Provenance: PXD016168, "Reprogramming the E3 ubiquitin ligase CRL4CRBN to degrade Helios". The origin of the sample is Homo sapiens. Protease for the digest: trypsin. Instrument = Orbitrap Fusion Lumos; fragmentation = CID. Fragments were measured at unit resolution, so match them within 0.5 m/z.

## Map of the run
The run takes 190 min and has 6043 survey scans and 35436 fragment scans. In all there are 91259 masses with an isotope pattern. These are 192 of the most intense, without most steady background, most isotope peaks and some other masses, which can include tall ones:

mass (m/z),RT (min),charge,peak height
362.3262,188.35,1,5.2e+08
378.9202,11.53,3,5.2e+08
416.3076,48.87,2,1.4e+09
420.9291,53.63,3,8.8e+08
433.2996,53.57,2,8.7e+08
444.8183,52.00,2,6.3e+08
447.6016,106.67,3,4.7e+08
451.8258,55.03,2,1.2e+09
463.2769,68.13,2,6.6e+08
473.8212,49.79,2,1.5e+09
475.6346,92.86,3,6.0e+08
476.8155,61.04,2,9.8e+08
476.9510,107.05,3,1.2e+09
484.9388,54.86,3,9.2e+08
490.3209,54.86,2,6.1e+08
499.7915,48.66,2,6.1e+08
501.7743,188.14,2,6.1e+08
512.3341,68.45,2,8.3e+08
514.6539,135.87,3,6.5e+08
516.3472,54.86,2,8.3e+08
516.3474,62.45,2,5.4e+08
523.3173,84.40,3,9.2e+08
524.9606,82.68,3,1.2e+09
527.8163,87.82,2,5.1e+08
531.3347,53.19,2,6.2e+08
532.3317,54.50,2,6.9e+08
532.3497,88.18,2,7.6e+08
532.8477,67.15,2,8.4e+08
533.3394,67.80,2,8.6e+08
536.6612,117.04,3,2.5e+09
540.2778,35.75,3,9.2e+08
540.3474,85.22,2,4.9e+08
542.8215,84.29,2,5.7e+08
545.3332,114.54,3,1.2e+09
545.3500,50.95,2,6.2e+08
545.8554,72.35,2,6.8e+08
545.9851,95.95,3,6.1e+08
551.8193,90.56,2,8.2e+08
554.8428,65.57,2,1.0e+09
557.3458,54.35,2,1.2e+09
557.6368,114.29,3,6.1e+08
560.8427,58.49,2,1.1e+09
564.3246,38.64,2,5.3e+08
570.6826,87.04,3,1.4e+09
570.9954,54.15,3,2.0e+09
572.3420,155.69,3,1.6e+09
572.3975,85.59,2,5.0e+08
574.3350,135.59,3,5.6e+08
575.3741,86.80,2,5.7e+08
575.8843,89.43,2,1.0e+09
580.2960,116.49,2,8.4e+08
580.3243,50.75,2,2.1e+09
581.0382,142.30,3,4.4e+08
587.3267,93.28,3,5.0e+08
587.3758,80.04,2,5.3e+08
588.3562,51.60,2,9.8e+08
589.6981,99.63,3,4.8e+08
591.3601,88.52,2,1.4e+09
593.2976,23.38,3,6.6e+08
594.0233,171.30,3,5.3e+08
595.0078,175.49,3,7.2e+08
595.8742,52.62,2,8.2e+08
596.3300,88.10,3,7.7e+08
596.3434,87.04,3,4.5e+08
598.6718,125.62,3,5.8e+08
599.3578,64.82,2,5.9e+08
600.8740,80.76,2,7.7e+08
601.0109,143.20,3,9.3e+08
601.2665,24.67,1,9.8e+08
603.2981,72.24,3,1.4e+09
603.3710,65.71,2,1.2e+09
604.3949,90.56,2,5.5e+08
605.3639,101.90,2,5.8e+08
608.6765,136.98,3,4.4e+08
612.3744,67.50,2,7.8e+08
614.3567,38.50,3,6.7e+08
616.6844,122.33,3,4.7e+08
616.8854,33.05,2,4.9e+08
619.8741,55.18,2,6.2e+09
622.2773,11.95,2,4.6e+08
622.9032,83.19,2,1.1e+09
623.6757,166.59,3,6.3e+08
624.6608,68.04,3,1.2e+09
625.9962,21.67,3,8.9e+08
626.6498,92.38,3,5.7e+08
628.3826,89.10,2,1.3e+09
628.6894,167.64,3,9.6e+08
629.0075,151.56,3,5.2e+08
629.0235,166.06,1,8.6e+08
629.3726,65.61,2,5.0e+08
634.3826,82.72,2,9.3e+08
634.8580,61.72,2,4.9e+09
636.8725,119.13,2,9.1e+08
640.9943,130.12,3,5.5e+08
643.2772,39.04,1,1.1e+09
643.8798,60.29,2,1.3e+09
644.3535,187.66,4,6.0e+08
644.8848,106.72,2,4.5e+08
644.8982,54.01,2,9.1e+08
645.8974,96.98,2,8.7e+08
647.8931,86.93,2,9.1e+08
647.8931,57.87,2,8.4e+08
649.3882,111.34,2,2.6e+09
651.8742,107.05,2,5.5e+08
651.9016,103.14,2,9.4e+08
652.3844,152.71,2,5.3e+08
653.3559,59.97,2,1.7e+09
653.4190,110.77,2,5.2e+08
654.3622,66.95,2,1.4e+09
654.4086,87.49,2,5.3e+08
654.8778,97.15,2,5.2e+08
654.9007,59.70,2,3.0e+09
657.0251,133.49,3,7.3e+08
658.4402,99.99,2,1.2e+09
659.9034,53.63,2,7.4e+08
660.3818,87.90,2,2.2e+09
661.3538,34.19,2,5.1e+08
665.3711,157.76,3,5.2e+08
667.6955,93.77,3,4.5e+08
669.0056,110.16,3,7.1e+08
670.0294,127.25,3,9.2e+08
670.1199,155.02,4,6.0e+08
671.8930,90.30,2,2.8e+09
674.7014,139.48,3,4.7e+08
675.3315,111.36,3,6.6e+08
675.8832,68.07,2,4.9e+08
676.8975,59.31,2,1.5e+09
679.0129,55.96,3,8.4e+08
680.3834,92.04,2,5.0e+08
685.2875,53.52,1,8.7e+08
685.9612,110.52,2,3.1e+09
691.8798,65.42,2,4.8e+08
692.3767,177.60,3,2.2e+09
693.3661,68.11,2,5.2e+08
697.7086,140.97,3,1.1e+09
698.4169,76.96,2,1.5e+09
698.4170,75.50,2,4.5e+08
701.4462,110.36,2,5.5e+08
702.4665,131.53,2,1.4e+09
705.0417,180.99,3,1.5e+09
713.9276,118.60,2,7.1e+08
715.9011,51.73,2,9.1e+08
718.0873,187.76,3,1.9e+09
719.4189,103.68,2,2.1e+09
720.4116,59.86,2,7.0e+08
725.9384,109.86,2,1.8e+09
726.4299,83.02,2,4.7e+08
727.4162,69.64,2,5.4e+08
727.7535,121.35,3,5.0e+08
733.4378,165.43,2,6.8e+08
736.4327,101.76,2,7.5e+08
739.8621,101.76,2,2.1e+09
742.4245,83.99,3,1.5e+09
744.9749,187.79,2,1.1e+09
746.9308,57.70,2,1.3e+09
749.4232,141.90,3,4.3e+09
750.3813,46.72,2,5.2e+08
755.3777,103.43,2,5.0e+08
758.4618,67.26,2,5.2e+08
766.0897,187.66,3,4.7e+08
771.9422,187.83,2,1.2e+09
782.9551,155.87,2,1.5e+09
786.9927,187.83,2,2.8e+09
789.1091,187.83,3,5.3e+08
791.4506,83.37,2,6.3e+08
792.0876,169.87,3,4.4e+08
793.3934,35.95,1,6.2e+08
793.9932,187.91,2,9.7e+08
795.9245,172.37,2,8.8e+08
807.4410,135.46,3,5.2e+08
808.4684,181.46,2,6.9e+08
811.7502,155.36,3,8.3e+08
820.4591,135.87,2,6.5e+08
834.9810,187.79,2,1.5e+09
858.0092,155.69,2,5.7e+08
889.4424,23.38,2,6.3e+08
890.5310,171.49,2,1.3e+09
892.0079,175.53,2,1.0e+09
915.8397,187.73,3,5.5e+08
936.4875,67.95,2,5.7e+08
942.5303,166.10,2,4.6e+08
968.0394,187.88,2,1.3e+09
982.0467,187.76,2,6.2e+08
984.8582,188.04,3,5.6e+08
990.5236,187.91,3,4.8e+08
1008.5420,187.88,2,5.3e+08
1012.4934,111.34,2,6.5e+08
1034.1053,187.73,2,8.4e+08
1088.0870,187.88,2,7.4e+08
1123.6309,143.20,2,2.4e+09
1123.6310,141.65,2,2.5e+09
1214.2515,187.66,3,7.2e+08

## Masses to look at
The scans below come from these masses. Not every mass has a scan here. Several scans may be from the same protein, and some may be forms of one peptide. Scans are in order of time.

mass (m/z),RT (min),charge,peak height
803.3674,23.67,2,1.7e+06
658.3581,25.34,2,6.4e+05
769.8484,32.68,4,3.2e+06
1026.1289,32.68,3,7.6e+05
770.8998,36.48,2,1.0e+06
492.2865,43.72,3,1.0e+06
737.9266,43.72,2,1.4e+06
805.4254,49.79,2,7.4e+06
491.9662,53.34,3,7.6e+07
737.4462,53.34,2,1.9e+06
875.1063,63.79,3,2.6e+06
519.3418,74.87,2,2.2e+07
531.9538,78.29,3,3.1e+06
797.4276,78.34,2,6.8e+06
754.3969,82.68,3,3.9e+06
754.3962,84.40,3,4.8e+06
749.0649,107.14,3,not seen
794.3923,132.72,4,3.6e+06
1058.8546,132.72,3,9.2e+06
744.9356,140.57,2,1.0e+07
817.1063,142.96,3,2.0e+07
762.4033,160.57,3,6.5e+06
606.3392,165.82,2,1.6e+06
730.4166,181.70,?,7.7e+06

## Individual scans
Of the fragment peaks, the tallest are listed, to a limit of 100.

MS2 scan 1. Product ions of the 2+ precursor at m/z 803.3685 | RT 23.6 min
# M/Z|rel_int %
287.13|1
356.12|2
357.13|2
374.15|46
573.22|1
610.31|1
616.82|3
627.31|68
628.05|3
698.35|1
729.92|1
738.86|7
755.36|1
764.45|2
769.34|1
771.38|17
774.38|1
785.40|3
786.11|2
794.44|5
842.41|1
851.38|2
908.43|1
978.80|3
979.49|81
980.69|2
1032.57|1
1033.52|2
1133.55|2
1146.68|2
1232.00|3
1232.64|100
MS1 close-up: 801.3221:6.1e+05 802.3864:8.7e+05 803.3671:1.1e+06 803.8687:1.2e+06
Likeliest peptide: (+229.16)-M(+15.99)EEESGAPGVPSGN
Certainty: 0.90
Marked peaks:
m/z 357.13: y4-NH3
m/z 374.15: y4
m/z 627.31: y7
m/z 794.44: p-H2O^2+
m/z 851.38: b5
m/z 908.43: b6
m/z 979.49: b7
m/z 1133.55: b9
m/z 1232.64: b10

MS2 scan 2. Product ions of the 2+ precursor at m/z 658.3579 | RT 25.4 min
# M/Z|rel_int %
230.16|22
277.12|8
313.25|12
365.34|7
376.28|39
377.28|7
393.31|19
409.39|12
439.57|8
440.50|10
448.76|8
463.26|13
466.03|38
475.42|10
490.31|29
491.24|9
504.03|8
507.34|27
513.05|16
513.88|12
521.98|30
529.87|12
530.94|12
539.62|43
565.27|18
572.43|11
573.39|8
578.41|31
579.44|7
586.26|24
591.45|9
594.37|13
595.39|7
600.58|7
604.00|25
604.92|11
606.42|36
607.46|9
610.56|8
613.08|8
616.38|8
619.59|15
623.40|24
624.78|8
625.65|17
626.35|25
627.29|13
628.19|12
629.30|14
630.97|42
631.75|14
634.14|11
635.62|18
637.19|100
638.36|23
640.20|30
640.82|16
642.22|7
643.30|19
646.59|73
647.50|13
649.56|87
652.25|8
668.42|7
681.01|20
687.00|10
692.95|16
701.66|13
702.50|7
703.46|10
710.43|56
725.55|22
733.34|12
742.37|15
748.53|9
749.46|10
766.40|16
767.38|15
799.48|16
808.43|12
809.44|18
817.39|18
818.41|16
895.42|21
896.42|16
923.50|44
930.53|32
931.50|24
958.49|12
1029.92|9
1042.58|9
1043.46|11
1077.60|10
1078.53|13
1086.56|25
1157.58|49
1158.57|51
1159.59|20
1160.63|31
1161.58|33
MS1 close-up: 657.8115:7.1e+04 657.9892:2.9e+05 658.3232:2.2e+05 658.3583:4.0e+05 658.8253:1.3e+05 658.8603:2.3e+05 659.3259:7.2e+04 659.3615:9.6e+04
Likeliest peptide: (+229.16)-YNVSC(+57.02)SK(+229.16)
Certainty: 0.99
Marked peaks:
m/z 365.34: a1
m/z 376.28: y1
m/z 377.28: y1 M+1
m/z 393.31: b1
m/z 463.26: y2
m/z 490.31: b2-NH3
m/z 491.24: b2-NH3 M+1
m/z 507.34: b2
m/z 578.41: a3
m/z 606.42: b3
m/z 607.46: b3 M+1
m/z 623.40: y3
m/z 649.56: p-H2O^2+
m/z 710.43: y4
m/z 809.44: y5
m/z 923.50: y6

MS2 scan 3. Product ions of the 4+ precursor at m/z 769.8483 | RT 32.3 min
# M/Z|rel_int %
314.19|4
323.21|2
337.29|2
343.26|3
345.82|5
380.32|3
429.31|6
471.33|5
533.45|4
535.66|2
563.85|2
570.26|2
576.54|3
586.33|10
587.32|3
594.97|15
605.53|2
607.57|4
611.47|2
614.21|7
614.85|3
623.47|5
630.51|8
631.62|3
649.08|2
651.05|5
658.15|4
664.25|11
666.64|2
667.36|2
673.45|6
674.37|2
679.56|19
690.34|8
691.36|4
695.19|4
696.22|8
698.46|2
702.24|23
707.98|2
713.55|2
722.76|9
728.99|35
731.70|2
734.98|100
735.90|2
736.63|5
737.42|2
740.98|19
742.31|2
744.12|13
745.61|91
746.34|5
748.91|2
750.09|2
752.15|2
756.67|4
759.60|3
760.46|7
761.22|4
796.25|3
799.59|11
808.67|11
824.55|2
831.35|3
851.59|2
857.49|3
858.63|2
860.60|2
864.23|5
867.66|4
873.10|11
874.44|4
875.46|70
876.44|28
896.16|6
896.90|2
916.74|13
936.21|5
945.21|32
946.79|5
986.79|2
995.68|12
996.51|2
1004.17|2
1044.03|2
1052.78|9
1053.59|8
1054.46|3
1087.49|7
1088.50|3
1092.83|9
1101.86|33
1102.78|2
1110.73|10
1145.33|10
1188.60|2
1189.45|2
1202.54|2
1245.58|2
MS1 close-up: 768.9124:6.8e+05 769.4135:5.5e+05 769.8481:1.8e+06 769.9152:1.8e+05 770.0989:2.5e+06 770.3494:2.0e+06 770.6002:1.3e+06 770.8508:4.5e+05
Likeliest peptide: (+229.16)-LQDSSDPDTGSEEEGSSRLS(+79.97)PPHSPR
Certainty: 0.85
Competing matches: (+229.16)-LQDSSDPDTGSEEEGSS(+79.97)RLSPPHSPR (confidence 0.05)
Marked peaks, taking the likeliest candidate:
m/z 343.26: b1
m/z 471.33: b2
m/z 586.33: b3
m/z 587.32: b3 M+1
m/z 594.97: b9^2+
m/z 664.25: y18^3+
m/z 673.45: b4
m/z 674.37: b4 M+1
m/z 679.56: y12^2+
m/z 690.34: y6
m/z 691.36: y6 M+1
m/z 702.24: y20-H3PO4^3+ or y19^3+
m/z 734.98: y20^3+ or y13-H2O^2+
m/z 744.12: y13^2+
m/z 745.61: p-H3PO4^4+
m/z 760.46: b5
m/z 799.59: y14-H2O^2+
m/z 808.67: y14^2+
m/z 873.10: y15^2+
m/z 875.46: b6
m/z 876.44: b6 M+1
m/z 916.74: y16^2+
m/z 945.21: y17^2+
m/z 995.68: y18^2+
m/z 1052.78: y20-H3PO4^2+ or y19^2+
m/z 1087.49: b8
m/z 1088.50: b8 M+1
m/z 1101.86: y20^2+
m/z 1110.73: b19^2+
m/z 1145.33: b20-H3PO4^2+
m/z 1188.60: b9
m/z 1189.45: b9 M+1

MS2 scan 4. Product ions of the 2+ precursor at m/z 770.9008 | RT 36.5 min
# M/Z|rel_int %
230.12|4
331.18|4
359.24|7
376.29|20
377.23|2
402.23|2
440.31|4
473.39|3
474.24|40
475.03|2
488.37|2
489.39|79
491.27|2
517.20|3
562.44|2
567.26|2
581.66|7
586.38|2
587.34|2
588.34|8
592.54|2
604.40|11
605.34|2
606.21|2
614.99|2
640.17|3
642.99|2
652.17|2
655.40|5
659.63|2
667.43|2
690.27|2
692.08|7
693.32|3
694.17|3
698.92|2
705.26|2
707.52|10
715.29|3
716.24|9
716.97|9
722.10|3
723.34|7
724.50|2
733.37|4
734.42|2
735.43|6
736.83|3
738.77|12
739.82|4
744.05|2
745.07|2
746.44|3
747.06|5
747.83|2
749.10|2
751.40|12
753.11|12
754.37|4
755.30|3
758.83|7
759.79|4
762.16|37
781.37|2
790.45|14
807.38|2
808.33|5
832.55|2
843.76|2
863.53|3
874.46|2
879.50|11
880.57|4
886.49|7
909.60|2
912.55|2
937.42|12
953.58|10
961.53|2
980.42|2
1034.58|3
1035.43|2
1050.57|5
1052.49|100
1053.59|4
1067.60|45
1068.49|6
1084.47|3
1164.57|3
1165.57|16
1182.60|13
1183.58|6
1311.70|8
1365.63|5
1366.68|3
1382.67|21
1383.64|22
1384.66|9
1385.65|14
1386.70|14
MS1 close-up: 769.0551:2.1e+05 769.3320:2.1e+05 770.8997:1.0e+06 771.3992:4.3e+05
Likeliest peptide: (+229.16)-EDNYGEDIK(+229.16)
Certainty: 0.99
Marked peaks:
m/z 331.18: a1
m/z 376.29: y1
m/z 377.23: y1 M+1
m/z 474.24: b2
m/z 489.39: y2
m/z 586.38: y3-H2O
m/z 588.34: b3
m/z 604.40: y3
m/z 605.34: y3 M+1
m/z 723.34: a4
m/z 751.40: b4
m/z 762.16: p-H2O^2+
m/z 790.45: y5
m/z 808.33: b5
m/z 937.42: b6
m/z 953.58: y6
m/z 1050.57: y7-NH3
m/z 1052.49: b7
m/z 1053.59: b7 M+1
m/z 1067.60: y7
m/z 1068.49: y7 M+1
m/z 1164.57: y8-H2O
m/z 1165.57: b8
m/z 1182.60: y8
m/z 1183.58: y8 M+1

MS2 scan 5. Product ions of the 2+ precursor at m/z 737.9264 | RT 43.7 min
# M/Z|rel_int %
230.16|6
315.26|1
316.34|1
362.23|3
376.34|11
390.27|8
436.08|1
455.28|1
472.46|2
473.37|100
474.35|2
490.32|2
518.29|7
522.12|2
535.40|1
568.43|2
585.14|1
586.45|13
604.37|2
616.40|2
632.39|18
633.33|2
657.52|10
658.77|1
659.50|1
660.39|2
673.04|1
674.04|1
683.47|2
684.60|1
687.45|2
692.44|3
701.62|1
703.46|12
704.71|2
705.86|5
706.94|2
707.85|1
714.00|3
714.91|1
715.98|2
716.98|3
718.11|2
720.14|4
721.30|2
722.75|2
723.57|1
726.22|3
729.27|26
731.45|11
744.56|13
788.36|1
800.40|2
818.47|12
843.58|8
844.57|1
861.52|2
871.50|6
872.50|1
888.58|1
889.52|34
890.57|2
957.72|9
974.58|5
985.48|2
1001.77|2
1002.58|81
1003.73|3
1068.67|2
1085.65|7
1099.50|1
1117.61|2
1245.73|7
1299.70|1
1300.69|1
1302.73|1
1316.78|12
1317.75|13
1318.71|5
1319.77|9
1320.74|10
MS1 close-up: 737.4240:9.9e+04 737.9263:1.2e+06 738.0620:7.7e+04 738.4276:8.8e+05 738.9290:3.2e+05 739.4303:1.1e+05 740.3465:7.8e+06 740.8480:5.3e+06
Likeliest peptide: (+229.16)-C(+57.02)QNVSALPK(+229.16)
Certainty: 0.99
Marked peaks:
m/z 362.23: a1
m/z 376.34: y1
m/z 390.27: b1
m/z 473.37: y2
m/z 474.35: y2 M+1
m/z 490.32: a2
m/z 518.29: b2
m/z 586.45: y3
m/z 632.39: b3
m/z 633.33: b3 M+1
m/z 657.52: y4
m/z 703.46: a4
m/z 729.27: p-H2O^2+
m/z 731.45: b4
m/z 744.56: y5
m/z 818.47: b5
m/z 843.58: y6
m/z 844.57: y6 M+1
m/z 861.52: a6
m/z 871.50: b6-H2O
m/z 889.52: b6
m/z 890.57: b6 M+1
m/z 957.72: y7
m/z 974.58: a7
m/z 1002.58: b7
m/z 1003.73: b7 M+1
m/z 1068.67: y8-NH3
m/z 1085.65: y8

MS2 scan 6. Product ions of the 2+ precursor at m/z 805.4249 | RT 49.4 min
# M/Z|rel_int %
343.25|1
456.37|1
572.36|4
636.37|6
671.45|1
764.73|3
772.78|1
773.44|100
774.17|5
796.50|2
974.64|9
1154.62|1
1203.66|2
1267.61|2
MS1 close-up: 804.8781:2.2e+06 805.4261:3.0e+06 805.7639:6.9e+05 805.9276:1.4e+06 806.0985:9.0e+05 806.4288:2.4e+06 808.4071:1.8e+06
Likeliest peptide: (+229.16)-ILSQSTDSLNM(+15.99)R
Certainty: 0.90
Marked peaks:
m/z 343.25: b1
m/z 456.37: b2
m/z 636.37: y5
m/z 671.45: b4
m/z 974.64: b7
m/z 1267.61: y11

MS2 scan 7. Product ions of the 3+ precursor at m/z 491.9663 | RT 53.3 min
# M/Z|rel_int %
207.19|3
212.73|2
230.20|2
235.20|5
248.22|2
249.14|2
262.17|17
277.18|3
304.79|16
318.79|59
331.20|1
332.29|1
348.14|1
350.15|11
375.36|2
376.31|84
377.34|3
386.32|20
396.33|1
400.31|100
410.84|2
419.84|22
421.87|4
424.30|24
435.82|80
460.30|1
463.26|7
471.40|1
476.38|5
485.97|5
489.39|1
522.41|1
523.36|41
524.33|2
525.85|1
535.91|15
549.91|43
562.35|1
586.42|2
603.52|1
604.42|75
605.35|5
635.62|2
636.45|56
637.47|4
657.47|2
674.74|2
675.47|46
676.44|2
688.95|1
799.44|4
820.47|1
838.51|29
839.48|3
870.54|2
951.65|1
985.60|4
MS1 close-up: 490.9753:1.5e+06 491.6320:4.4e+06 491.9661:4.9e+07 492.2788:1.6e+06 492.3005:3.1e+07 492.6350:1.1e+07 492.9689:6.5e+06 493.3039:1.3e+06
Likeliest peptide: (+229.16)-GHVLYADIK(+229.16)
Certainty: 0.99
Marked peaks:
m/z 262.17: b3^2+
m/z 318.79: b4^2+
m/z 376.31: y1
m/z 377.34: y1 M+1
m/z 400.31: b5^2+
m/z 410.84: y5-H2O^2+
m/z 419.84: y5^2+
m/z 424.30: b2
m/z 435.82: b6^2+
m/z 476.38: y6^2+
m/z 485.97: p-H2O^3+
m/z 523.36: b3
m/z 524.33: b3 M+1
m/z 549.91: b8^2+
m/z 604.42: y3
m/z 605.35: y3 M+1
m/z 636.45: b4
m/z 637.47: b4 M+1
m/z 675.47: y4
m/z 676.44: y4 M+1
m/z 799.44: b5
m/z 838.51: y5
m/z 839.48: y5 M+1
m/z 870.54: b6
m/z 951.65: y6
m/z 985.60: b7

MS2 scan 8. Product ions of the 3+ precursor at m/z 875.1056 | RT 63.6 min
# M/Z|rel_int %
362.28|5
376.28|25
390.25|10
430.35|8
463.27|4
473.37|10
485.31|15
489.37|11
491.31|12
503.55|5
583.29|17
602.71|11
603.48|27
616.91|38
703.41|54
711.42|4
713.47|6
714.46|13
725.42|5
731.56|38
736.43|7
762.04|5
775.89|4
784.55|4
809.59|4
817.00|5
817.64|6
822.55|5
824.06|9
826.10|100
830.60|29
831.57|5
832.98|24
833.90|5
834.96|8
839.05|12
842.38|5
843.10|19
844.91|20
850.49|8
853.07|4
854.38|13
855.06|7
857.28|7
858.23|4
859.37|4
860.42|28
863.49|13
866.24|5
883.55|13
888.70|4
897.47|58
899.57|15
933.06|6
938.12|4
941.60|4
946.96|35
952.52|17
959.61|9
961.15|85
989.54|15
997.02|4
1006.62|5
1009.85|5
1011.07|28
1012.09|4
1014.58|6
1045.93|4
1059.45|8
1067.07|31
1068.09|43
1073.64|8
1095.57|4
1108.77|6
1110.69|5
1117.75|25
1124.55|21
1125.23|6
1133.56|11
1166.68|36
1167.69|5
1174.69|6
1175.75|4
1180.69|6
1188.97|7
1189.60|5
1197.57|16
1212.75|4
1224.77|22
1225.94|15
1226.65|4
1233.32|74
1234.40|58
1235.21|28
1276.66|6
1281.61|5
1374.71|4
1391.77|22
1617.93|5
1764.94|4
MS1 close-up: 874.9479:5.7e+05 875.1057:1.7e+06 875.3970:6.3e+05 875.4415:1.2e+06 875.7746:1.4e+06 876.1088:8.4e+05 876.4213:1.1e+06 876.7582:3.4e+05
Likeliest peptide: (+229.16)-C(+57.02)TPDRFPEGC(+57.02)TNEVQNIK(+229.16)
Certainty: 0.99
Marked peaks:
m/z 362.28: a1
m/z 376.28: y1
m/z 390.25: b1
m/z 430.35: b5^2+
m/z 463.27: a2
m/z 473.37: b2-H2O
m/z 489.37: y2
m/z 491.31: b2
m/z 603.48: y3
m/z 616.91: b8^2+
m/z 703.41: b4
m/z 713.47: y4-H2O
m/z 714.46: y4-NH3
m/z 725.42: b10^2+
m/z 731.56: y4
m/z 775.89: b11^2+
m/z 809.59: y12^2+
m/z 824.06: b12-H2O^2+
m/z 830.60: y5
m/z 831.57: y5 M+1
m/z 832.98: b12^2+
m/z 842.38: b5-NH3
m/z 859.37: b5
m/z 897.47: b13^2+
m/z 941.60: y6-H2O
m/z 946.96: b14^2+
m/z 959.61: y6
m/z 961.15: y14^2+
m/z 989.54: b6-NH3
m/z 1006.62: b6
m/z 1011.07: b15^2+
m/z 1067.07: y16^2+
m/z 1068.09: b16^2+
m/z 1073.64: y7
m/z 1117.75: y17^2+
m/z 1124.55: b17^2+
m/z 1174.69: y8
m/z 1175.75: y8 M+1
m/z 1374.71: y10-NH3
m/z 1391.77: y10
m/z 1617.93: y12
m/z 1764.94: y13

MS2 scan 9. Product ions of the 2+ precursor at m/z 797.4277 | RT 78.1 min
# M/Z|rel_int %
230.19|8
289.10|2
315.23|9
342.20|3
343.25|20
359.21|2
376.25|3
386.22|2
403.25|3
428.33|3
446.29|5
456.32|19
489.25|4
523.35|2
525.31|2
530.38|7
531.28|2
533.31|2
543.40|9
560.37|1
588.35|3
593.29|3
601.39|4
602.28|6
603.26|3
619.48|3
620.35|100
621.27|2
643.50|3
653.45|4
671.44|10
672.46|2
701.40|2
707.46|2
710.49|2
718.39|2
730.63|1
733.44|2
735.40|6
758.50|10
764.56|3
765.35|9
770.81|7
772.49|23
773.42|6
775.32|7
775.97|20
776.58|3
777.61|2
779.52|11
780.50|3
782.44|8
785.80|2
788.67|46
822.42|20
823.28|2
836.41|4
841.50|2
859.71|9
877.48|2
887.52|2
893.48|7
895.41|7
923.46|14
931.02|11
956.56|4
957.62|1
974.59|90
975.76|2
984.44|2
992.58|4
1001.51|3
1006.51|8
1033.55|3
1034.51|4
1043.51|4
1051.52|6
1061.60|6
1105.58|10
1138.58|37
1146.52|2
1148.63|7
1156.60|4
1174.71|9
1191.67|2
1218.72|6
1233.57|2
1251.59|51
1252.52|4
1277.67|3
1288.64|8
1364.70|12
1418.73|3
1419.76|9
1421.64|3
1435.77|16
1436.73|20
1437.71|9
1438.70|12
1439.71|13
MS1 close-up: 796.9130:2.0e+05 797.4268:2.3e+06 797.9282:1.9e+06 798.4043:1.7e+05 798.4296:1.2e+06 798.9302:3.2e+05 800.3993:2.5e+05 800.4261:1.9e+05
Relative to scan 6, the neutral mass is about 15.99 Da lighter. Recurring here: that scan's b1, b2, b4 and b7. Shifted by that mass: that scan's y5 to 620.35, y11 to 1251.59.
Likeliest peptide: (+229.16)-ILSQSTDSLNMR
Certainty: 0.99
Marked peaks:
m/z 315.23: a1
m/z 343.25: b1
m/z 403.25: y3-NH3
m/z 428.33: a2
m/z 456.32: b2
m/z 533.31: y4
m/z 543.40: b3
m/z 602.28: y5-H2O
m/z 620.35: y5
m/z 621.27: y5 M+1
m/z 643.50: a4
m/z 653.45: b4-H2O
m/z 671.44: b4
m/z 672.46: b4 M+1
m/z 735.40: y6
m/z 758.50: b5
m/z 788.67: p-H2O^2+
m/z 836.41: y7
m/z 841.50: b6-H2O
m/z 923.46: y8
m/z 956.56: b7-H2O
m/z 974.59: b7
m/z 975.76: b7 M+1
m/z 1033.55: y9-H2O
m/z 1034.51: y9-NH3
m/z 1043.51: b8-H2O
m/z 1051.52: y9
m/z 1061.60: b8
m/z 1138.58: y10
m/z 1156.60: b9-H2O
m/z 1174.71: b9
m/z 1233.57: y11-H2O
m/z 1251.59: y11
m/z 1252.52: y11 M+1
m/z 1288.64: b10
m/z 1419.76: b11

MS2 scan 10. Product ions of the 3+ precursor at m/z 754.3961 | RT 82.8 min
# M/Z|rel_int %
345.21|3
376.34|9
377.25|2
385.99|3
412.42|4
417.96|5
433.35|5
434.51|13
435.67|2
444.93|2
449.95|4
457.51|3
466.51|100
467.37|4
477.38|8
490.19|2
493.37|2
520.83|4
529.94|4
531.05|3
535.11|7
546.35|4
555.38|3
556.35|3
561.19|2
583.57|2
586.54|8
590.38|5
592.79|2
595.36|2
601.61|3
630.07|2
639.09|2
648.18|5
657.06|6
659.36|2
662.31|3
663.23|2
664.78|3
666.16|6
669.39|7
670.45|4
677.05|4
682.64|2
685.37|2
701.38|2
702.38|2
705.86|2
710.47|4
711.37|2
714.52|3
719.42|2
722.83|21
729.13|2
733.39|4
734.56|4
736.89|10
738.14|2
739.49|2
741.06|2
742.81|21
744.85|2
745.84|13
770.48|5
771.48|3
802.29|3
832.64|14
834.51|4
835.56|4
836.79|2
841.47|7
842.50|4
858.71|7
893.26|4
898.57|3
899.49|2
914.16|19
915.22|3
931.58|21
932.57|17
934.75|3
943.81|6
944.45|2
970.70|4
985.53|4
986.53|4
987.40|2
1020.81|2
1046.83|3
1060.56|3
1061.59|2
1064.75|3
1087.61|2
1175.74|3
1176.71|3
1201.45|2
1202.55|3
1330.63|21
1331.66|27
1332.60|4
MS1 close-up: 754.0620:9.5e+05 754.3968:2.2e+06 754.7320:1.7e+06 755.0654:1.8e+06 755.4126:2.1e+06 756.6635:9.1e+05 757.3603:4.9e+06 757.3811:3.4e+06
Likeliest peptide: (+229.16)-DPGGITAGSTDEPPM(+15.99)LTK(+229.16)
Certainty: 0.99
Marked peaks:
m/z 345.21: b1
m/z 376.34: y1
m/z 377.25: y1 M+1
m/z 466.51: y6^2+
m/z 477.38: y2
m/z 556.35: b4
m/z 590.38: y3
m/z 669.39: b5
m/z 719.42: y4-H2O
m/z 770.48: b6
m/z 771.48: b6 M+1
m/z 834.51: y5
m/z 841.47: b7
m/z 842.50: b7 M+1
m/z 898.57: b8
m/z 899.49: b8 M+1
m/z 931.58: y6
m/z 985.53: b9
m/z 1060.56: y7
m/z 1061.59: y7 M+1
m/z 1175.74: y8
m/z 1330.63: b12

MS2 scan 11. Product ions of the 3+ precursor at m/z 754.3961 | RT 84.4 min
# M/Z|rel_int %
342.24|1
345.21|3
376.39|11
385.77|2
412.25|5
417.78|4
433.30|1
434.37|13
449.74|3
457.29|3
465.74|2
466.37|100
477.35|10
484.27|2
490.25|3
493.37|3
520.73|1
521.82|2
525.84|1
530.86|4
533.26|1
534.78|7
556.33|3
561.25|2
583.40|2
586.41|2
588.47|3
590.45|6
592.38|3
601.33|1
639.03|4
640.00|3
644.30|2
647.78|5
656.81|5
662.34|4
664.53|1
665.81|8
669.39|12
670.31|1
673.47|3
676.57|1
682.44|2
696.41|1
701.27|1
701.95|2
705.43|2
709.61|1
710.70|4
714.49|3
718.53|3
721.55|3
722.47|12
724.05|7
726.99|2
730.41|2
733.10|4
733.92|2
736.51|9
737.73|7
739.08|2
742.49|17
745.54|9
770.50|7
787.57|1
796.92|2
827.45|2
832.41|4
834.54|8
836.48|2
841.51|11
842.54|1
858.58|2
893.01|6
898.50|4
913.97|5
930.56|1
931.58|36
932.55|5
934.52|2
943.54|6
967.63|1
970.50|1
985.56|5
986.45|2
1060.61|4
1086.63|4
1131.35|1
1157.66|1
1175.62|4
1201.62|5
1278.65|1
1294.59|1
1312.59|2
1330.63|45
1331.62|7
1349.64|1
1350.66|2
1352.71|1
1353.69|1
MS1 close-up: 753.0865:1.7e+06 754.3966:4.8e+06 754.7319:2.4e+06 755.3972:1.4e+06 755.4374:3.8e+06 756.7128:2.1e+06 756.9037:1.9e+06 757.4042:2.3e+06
Same precursor as scan 10, but 2 min later. Recurring here: scan 10's y1, y2, y3, y5, y6, y6^2+, y7 and y8.
Likeliest peptide: (+229.16)-DPGGITAGSTDEPPM(+15.99)LTK(+229.16)
Certainty: 0.99
Marked peaks:
m/z 345.21: b1
m/z 376.39: y1
m/z 417.78: y5^2+
m/z 466.37: y6^2+
m/z 477.35: y2
m/z 493.37: b9^2+
m/z 530.86: y7^2+
m/z 556.33: b4
m/z 590.45: y3
m/z 592.38: b11-H2O^2+
m/z 639.03: y9^2+
m/z 669.39: b5
m/z 670.31: b5 M+1
m/z 714.49: b13^2+
m/z 742.49: a6
m/z 770.50: b6
m/z 834.54: y5
m/z 836.48: b15^2+
m/z 841.51: b7
m/z 842.54: b7 M+1
m/z 893.01: b16^2+
m/z 898.50: b8
m/z 931.58: y6
m/z 932.55: y6 M+1
m/z 934.52: b17-H2O^2+
m/z 943.54: b17^2+
m/z 985.56: b9
m/z 986.45: b9 M+1
m/z 1060.61: y7
m/z 1086.63: b10
m/z 1175.62: y8
m/z 1201.62: b11
m/z 1330.63: b12
m/z 1331.62: b12 M+1

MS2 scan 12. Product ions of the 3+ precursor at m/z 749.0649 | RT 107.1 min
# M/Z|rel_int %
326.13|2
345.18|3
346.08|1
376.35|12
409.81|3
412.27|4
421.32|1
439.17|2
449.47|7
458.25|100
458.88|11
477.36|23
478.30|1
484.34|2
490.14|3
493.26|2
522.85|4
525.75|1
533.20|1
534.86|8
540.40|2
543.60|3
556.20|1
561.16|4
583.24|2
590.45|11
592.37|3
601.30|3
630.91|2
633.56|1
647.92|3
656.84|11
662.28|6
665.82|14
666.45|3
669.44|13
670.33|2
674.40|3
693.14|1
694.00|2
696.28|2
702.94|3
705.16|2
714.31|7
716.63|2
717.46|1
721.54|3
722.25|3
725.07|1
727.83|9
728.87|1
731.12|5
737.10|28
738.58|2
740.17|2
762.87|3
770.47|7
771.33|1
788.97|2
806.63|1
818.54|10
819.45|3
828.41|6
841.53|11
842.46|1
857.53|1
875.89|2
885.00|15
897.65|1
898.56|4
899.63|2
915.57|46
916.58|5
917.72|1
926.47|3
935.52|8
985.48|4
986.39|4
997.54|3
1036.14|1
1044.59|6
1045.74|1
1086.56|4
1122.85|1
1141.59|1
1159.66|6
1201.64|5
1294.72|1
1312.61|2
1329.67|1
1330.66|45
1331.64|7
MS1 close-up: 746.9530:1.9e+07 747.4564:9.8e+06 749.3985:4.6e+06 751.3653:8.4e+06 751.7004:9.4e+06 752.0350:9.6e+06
Relative to scan 10, the neutral mass is about 15.99 Da lighter. Recurring here: scan 10's b5, b6, b7, b9, b12, y1, y2 and y3. Shifted by that mass, divided by the ion's charge: scan 10's y5 to 818.54, y6 to 915.57, y6^2+ to 458.25, y7 to 1044.59, y8 to 1159.66.
Likeliest peptide: (+229.16)-DPGGITAGSTDEPPMLTK(+229.16)
Certainty: 0.99
Marked peaks:
m/z 345.18: b1
m/z 376.35: y1
m/z 409.81: y5^2+
m/z 458.25: y6^2+
m/z 477.36: y2
m/z 478.30: y2 M+1
m/z 484.34: b9-H2O^2+
m/z 522.85: y7^2+
m/z 534.86: b10-H2O^2+
m/z 590.45: y3
m/z 592.37: b11-H2O^2+
m/z 601.30: b11^2+
m/z 630.91: y9^2+
m/z 656.84: b12-H2O^2+
m/z 665.82: b12^2+
m/z 669.44: b5
m/z 670.33: b5 M+1
m/z 674.40: y10^2+
m/z 702.94: y11^2+
m/z 714.31: b13^2+
m/z 721.54: y4
m/z 762.87: b14^2+
m/z 770.47: b6
m/z 771.33: b6 M+1
m/z 818.54: y5
m/z 828.41: b15^2+
m/z 841.53: b7
m/z 842.46: b7 M+1
m/z 885.00: b16^2+
m/z 915.57: y6
m/z 916.58: y6 M+1
m/z 926.47: b17-H2O^2+
m/z 935.52: b17^2+
m/z 985.48: b9
m/z 1044.59: y7
m/z 1045.74: y7 M+1
m/z 1086.56: b10
m/z 1159.66: y8
m/z 1201.64: b11
m/z 1330.66: b12
m/z 1331.64: b12 M+1

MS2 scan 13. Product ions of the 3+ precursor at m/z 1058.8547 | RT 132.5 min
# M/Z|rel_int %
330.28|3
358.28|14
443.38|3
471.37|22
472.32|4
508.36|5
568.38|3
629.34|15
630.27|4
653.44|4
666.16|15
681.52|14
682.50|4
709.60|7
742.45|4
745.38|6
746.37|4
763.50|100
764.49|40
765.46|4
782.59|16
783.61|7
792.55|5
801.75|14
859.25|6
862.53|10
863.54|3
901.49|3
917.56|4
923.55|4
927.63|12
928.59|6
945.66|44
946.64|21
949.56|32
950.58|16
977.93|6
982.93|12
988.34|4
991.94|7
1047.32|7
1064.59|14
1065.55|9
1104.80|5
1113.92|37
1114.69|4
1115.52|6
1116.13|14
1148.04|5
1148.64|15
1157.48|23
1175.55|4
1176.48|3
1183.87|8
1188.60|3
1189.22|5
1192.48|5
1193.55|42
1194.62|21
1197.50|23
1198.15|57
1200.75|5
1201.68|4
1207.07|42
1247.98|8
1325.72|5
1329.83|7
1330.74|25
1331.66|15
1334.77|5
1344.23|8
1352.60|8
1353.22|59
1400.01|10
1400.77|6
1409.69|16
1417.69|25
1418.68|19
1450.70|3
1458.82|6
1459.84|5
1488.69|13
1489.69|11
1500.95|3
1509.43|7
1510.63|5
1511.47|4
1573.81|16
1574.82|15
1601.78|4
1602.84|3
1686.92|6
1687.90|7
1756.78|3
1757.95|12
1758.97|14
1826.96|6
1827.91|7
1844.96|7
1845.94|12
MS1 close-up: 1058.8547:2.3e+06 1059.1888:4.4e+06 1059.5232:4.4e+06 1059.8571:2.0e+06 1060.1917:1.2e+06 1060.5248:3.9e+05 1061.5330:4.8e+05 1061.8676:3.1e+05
Likeliest peptide: (+229.16)-QLPITYPSAEEDLASHEDSVPSAMTTR
Certainty: 0.99
Marked peaks:
m/z 330.28: a1
m/z 358.28: b1
m/z 443.38: a2
m/z 471.37: b2
m/z 472.32: b2 M+1
m/z 508.36: y4
m/z 568.38: b3
m/z 666.16: y12^2+
m/z 681.52: b4
m/z 682.50: b4 M+1
m/z 709.60: y13^2+
m/z 763.50: y7
m/z 764.49: y7 M+1
m/z 782.59: b5
m/z 783.61: b5 M+1
m/z 801.75: y15^2+
m/z 862.53: y8
m/z 863.54: y8 M+1
m/z 927.63: b6-H2O
m/z 945.66: b6
m/z 946.64: b6 M+1
m/z 949.56: y9
m/z 950.58: y9 M+1
m/z 1064.59: y10
m/z 1065.55: y10 M+1
m/z 1113.92: b18^2+
m/z 1115.52: y21^2+
m/z 1157.48: b19^2+
m/z 1175.55: y11-H2O
m/z 1176.48: y11-H2O M+1
m/z 1193.55: y11
m/z 1194.62: y11 M+1
m/z 1197.50: y22^2+ or b20-H2O^2+
m/z 1200.75: b9
m/z 1201.68: b9 M+1
m/z 1207.07: b20^2+
m/z 1247.98: y23^2+
m/z 1329.83: b10
m/z 1330.74: y12
m/z 1331.66: y12 M+1
m/z 1352.60: y25^2+
m/z 1400.01: b24^2+
m/z 1417.69: y13
m/z 1418.68: y13 M+1
m/z 1458.82: b11
m/z 1459.84: b11 M+1
m/z 1488.69: y14
m/z 1489.69: y14 M+1
m/z 1500.95: b26^2+
m/z 1573.81: b12
m/z 1574.82: b12 M+1
m/z 1601.78: y15
m/z 1602.84: y15 M+1
m/z 1686.92: b13
m/z 1687.90: b13 M+1
m/z 1757.95: b14
m/z 1758.97: b14 M+1
m/z 1826.96: b15-H2O
m/z 1844.96: b15
m/z 1845.94: y17

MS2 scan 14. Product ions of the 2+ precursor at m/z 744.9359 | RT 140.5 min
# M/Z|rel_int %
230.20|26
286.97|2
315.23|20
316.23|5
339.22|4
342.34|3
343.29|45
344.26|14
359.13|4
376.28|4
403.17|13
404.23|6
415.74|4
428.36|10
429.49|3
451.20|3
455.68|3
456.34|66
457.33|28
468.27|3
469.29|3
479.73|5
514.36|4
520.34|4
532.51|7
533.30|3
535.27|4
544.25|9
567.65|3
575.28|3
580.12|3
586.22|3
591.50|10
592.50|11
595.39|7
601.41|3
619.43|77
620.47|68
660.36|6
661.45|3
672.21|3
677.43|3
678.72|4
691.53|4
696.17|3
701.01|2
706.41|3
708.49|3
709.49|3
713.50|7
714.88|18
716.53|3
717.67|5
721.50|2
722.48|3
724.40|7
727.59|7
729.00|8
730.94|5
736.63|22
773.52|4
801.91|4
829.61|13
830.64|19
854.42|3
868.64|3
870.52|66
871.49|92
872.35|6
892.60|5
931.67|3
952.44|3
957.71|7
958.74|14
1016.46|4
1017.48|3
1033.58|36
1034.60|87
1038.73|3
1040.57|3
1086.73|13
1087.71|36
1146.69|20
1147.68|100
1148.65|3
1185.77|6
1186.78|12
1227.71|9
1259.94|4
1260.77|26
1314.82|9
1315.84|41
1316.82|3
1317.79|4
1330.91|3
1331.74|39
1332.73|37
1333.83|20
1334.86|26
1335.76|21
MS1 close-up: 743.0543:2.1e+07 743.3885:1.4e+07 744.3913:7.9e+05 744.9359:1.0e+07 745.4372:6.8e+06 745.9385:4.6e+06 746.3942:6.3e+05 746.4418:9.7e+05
Likeliest peptide: (+229.16)-LLYPLQEVER
Certainty: 0.99
Marked peaks:
m/z 315.23: a1
m/z 343.29: b1
m/z 403.17: y3
m/z 428.36: a2
m/z 456.34: b2
m/z 457.33: b2 M+1
m/z 514.36: y4-H2O
m/z 591.50: a3
m/z 601.41: b3-H2O
m/z 619.43: b3
m/z 660.36: y5
m/z 716.53: b4
m/z 773.52: y6
m/z 829.61: b5
m/z 870.52: y7
m/z 957.71: b6
m/z 1033.58: y8
m/z 1086.73: b7
m/z 1146.69: y9
m/z 1185.77: b8
m/z 1314.82: b9

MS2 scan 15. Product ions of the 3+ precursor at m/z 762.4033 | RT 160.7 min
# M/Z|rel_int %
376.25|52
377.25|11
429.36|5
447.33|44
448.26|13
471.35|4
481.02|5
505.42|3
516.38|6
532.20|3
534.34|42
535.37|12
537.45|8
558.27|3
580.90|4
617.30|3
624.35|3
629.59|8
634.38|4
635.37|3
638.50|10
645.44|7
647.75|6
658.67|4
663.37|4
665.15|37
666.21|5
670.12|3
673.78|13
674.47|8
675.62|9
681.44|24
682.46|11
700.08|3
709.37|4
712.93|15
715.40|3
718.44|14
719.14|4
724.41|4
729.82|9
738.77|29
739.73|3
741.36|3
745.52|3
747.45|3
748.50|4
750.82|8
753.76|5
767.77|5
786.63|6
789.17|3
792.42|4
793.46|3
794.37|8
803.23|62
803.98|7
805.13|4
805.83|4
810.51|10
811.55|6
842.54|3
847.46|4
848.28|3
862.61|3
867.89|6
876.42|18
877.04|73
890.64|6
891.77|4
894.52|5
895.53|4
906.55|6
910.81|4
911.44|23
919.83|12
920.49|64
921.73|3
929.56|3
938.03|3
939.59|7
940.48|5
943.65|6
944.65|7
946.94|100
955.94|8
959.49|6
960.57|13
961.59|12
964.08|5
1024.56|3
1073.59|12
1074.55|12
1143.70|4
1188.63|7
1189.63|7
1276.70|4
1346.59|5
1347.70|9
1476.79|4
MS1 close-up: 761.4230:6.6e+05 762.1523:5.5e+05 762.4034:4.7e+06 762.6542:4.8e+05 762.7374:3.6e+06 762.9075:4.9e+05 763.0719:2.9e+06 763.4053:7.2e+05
Likeliest peptide: (+229.16)-QISSSDILDSAEEFSAK(+229.16)
Certainty: 0.99
Marked peaks:
m/z 376.25: y1
m/z 377.25: y1 M+1
m/z 429.36: y2-H2O
m/z 447.33: y2
m/z 448.26: y2 M+1
m/z 471.35: b2
m/z 516.38: y3-H2O
m/z 534.34: y3
m/z 535.37: y3 M+1
m/z 558.27: b3
m/z 638.50: b10^2+
m/z 645.44: b4
m/z 665.15: b11-H2O^2+
m/z 673.78: b11^2+
m/z 681.44: y4
m/z 682.46: y4 M+1
m/z 715.40: b5-NH3
m/z 738.77: b12^2+
m/z 792.42: y5-H2O
m/z 794.37: b13-H2O^2+ or b13-NH3^2+
m/z 803.23: b13^2+
m/z 810.51: y5
m/z 811.55: y5 M+1
m/z 847.46: b6
m/z 876.42: b14^2+
m/z 911.44: b15-H2O^2+ or b15-NH3^2+
m/z 919.83: b15^2+
m/z 939.59: y6
m/z 946.94: b16-H2O^2+
m/z 960.57: b7
m/z 1073.59: b8
m/z 1188.63: b9

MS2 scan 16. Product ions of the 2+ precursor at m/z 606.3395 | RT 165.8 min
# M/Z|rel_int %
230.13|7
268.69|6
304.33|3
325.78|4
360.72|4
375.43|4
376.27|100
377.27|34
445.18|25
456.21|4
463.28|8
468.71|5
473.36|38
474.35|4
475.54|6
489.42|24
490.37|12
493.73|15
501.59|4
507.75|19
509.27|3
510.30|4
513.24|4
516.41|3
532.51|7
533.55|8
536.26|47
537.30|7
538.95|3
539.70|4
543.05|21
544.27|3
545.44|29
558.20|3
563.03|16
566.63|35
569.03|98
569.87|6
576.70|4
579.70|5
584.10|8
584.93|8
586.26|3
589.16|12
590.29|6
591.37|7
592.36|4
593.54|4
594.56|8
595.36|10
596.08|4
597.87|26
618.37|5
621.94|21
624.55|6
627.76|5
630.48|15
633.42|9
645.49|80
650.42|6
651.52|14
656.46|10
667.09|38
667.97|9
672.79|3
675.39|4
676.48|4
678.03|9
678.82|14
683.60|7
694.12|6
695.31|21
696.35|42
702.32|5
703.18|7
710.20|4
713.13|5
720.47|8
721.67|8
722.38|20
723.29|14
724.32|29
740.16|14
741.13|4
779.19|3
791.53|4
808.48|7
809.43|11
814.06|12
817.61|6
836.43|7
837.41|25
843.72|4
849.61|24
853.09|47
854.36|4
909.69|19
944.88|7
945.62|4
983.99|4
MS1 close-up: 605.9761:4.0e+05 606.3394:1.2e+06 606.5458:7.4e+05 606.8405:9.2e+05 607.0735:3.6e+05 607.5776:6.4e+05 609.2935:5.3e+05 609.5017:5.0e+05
Likeliest peptide: no peptide assigned

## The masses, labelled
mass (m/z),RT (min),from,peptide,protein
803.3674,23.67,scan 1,(+229.16)-M(+15.99)EEESGAPGVPSGN,HNRNPM
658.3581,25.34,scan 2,(+229.16)-YNVSC(+57.02)SK(+229.16),PHC3
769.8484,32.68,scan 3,(+229.16)-LQDSSDPDTGSEEEGSSRLS(+79.97)PPHSPR (site uncertain),ARHGEF2
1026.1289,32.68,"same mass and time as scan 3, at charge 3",(+229.16)-LQDSSDPDTGSEEEGSSRLS(+79.97)PPHSPR (site uncertain),ARHGEF2
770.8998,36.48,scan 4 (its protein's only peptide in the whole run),(+229.16)-EDNYGEDIK(+229.16),TTC14 (rests on one peptide)
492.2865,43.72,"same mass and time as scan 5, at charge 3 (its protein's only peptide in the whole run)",(+229.16)-C(+57.02)QNVSALPK(+229.16),ADAT1 (rests on one peptide)
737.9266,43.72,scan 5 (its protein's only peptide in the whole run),(+229.16)-C(+57.02)QNVSALPK(+229.16),ADAT1 (rests on one peptide)
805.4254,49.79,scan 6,(+229.16)-ILSQSTDSLNM(+15.99)R,ARHGEF2
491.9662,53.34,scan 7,(+229.16)-GHVLYADIK(+229.16),HNRNPM
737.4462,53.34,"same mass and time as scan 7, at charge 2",(+229.16)-GHVLYADIK(+229.16),HNRNPM
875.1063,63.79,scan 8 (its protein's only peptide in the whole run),(+229.16)-C(+57.02)TPDRFPEGC(+57.02)TNEVQNIK(+229.16),SMO (rests on one peptide)
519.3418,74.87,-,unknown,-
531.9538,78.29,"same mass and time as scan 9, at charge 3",(+229.16)-ILSQSTDSLNMR,ARHGEF2
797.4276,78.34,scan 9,(+229.16)-ILSQSTDSLNMR,ARHGEF2
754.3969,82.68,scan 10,(+229.16)-DPGGITAGSTDEPPM(+15.99)LTK(+229.16),BCL7C
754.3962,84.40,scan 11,(+229.16)-DPGGITAGSTDEPPM(+15.99)LTK(+229.16),BCL7C
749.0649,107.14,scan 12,(+229.16)-DPGGITAGSTDEPPMLTK(+229.16),BCL7C
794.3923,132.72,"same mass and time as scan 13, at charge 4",(+229.16)-QLPITYPSAEEDLASHEDSVPSAMTTR,PHC3
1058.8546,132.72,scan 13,(+229.16)-QLPITYPSAEEDLASHEDSVPSAMTTR,PHC3
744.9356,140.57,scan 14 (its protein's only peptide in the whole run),(+229.16)-LLYPLQEVER,GTPBP8 (rests on one peptide)
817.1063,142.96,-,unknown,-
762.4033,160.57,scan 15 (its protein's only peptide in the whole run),(+229.16)-QISSSDILDSAEEFSAK(+229.16),CEP192 (rests on one peptide)
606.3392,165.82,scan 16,unknown,-
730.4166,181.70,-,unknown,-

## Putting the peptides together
- Scans 1 and 7: 2 peptides of Heterogeneous nuclear ribonucleoprotein M (HNRNPM, P52272). These scans cover residues 18-31 and 677-685 of its 730 residues.
- Scans 2 and 13: 2 peptides of Polyhomeotic-like protein 3 (PHC3, Q8NDX5). These scans cover residues 812-818 and 855-881 of its 983 residues.
- Scans 3, 6 and 9: 2 peptides of Rho guanine nucleotide exchange factor 2 (ARHGEF2, Q92974). These scans cover residues 170-181 and 937-962 of its 986 residues.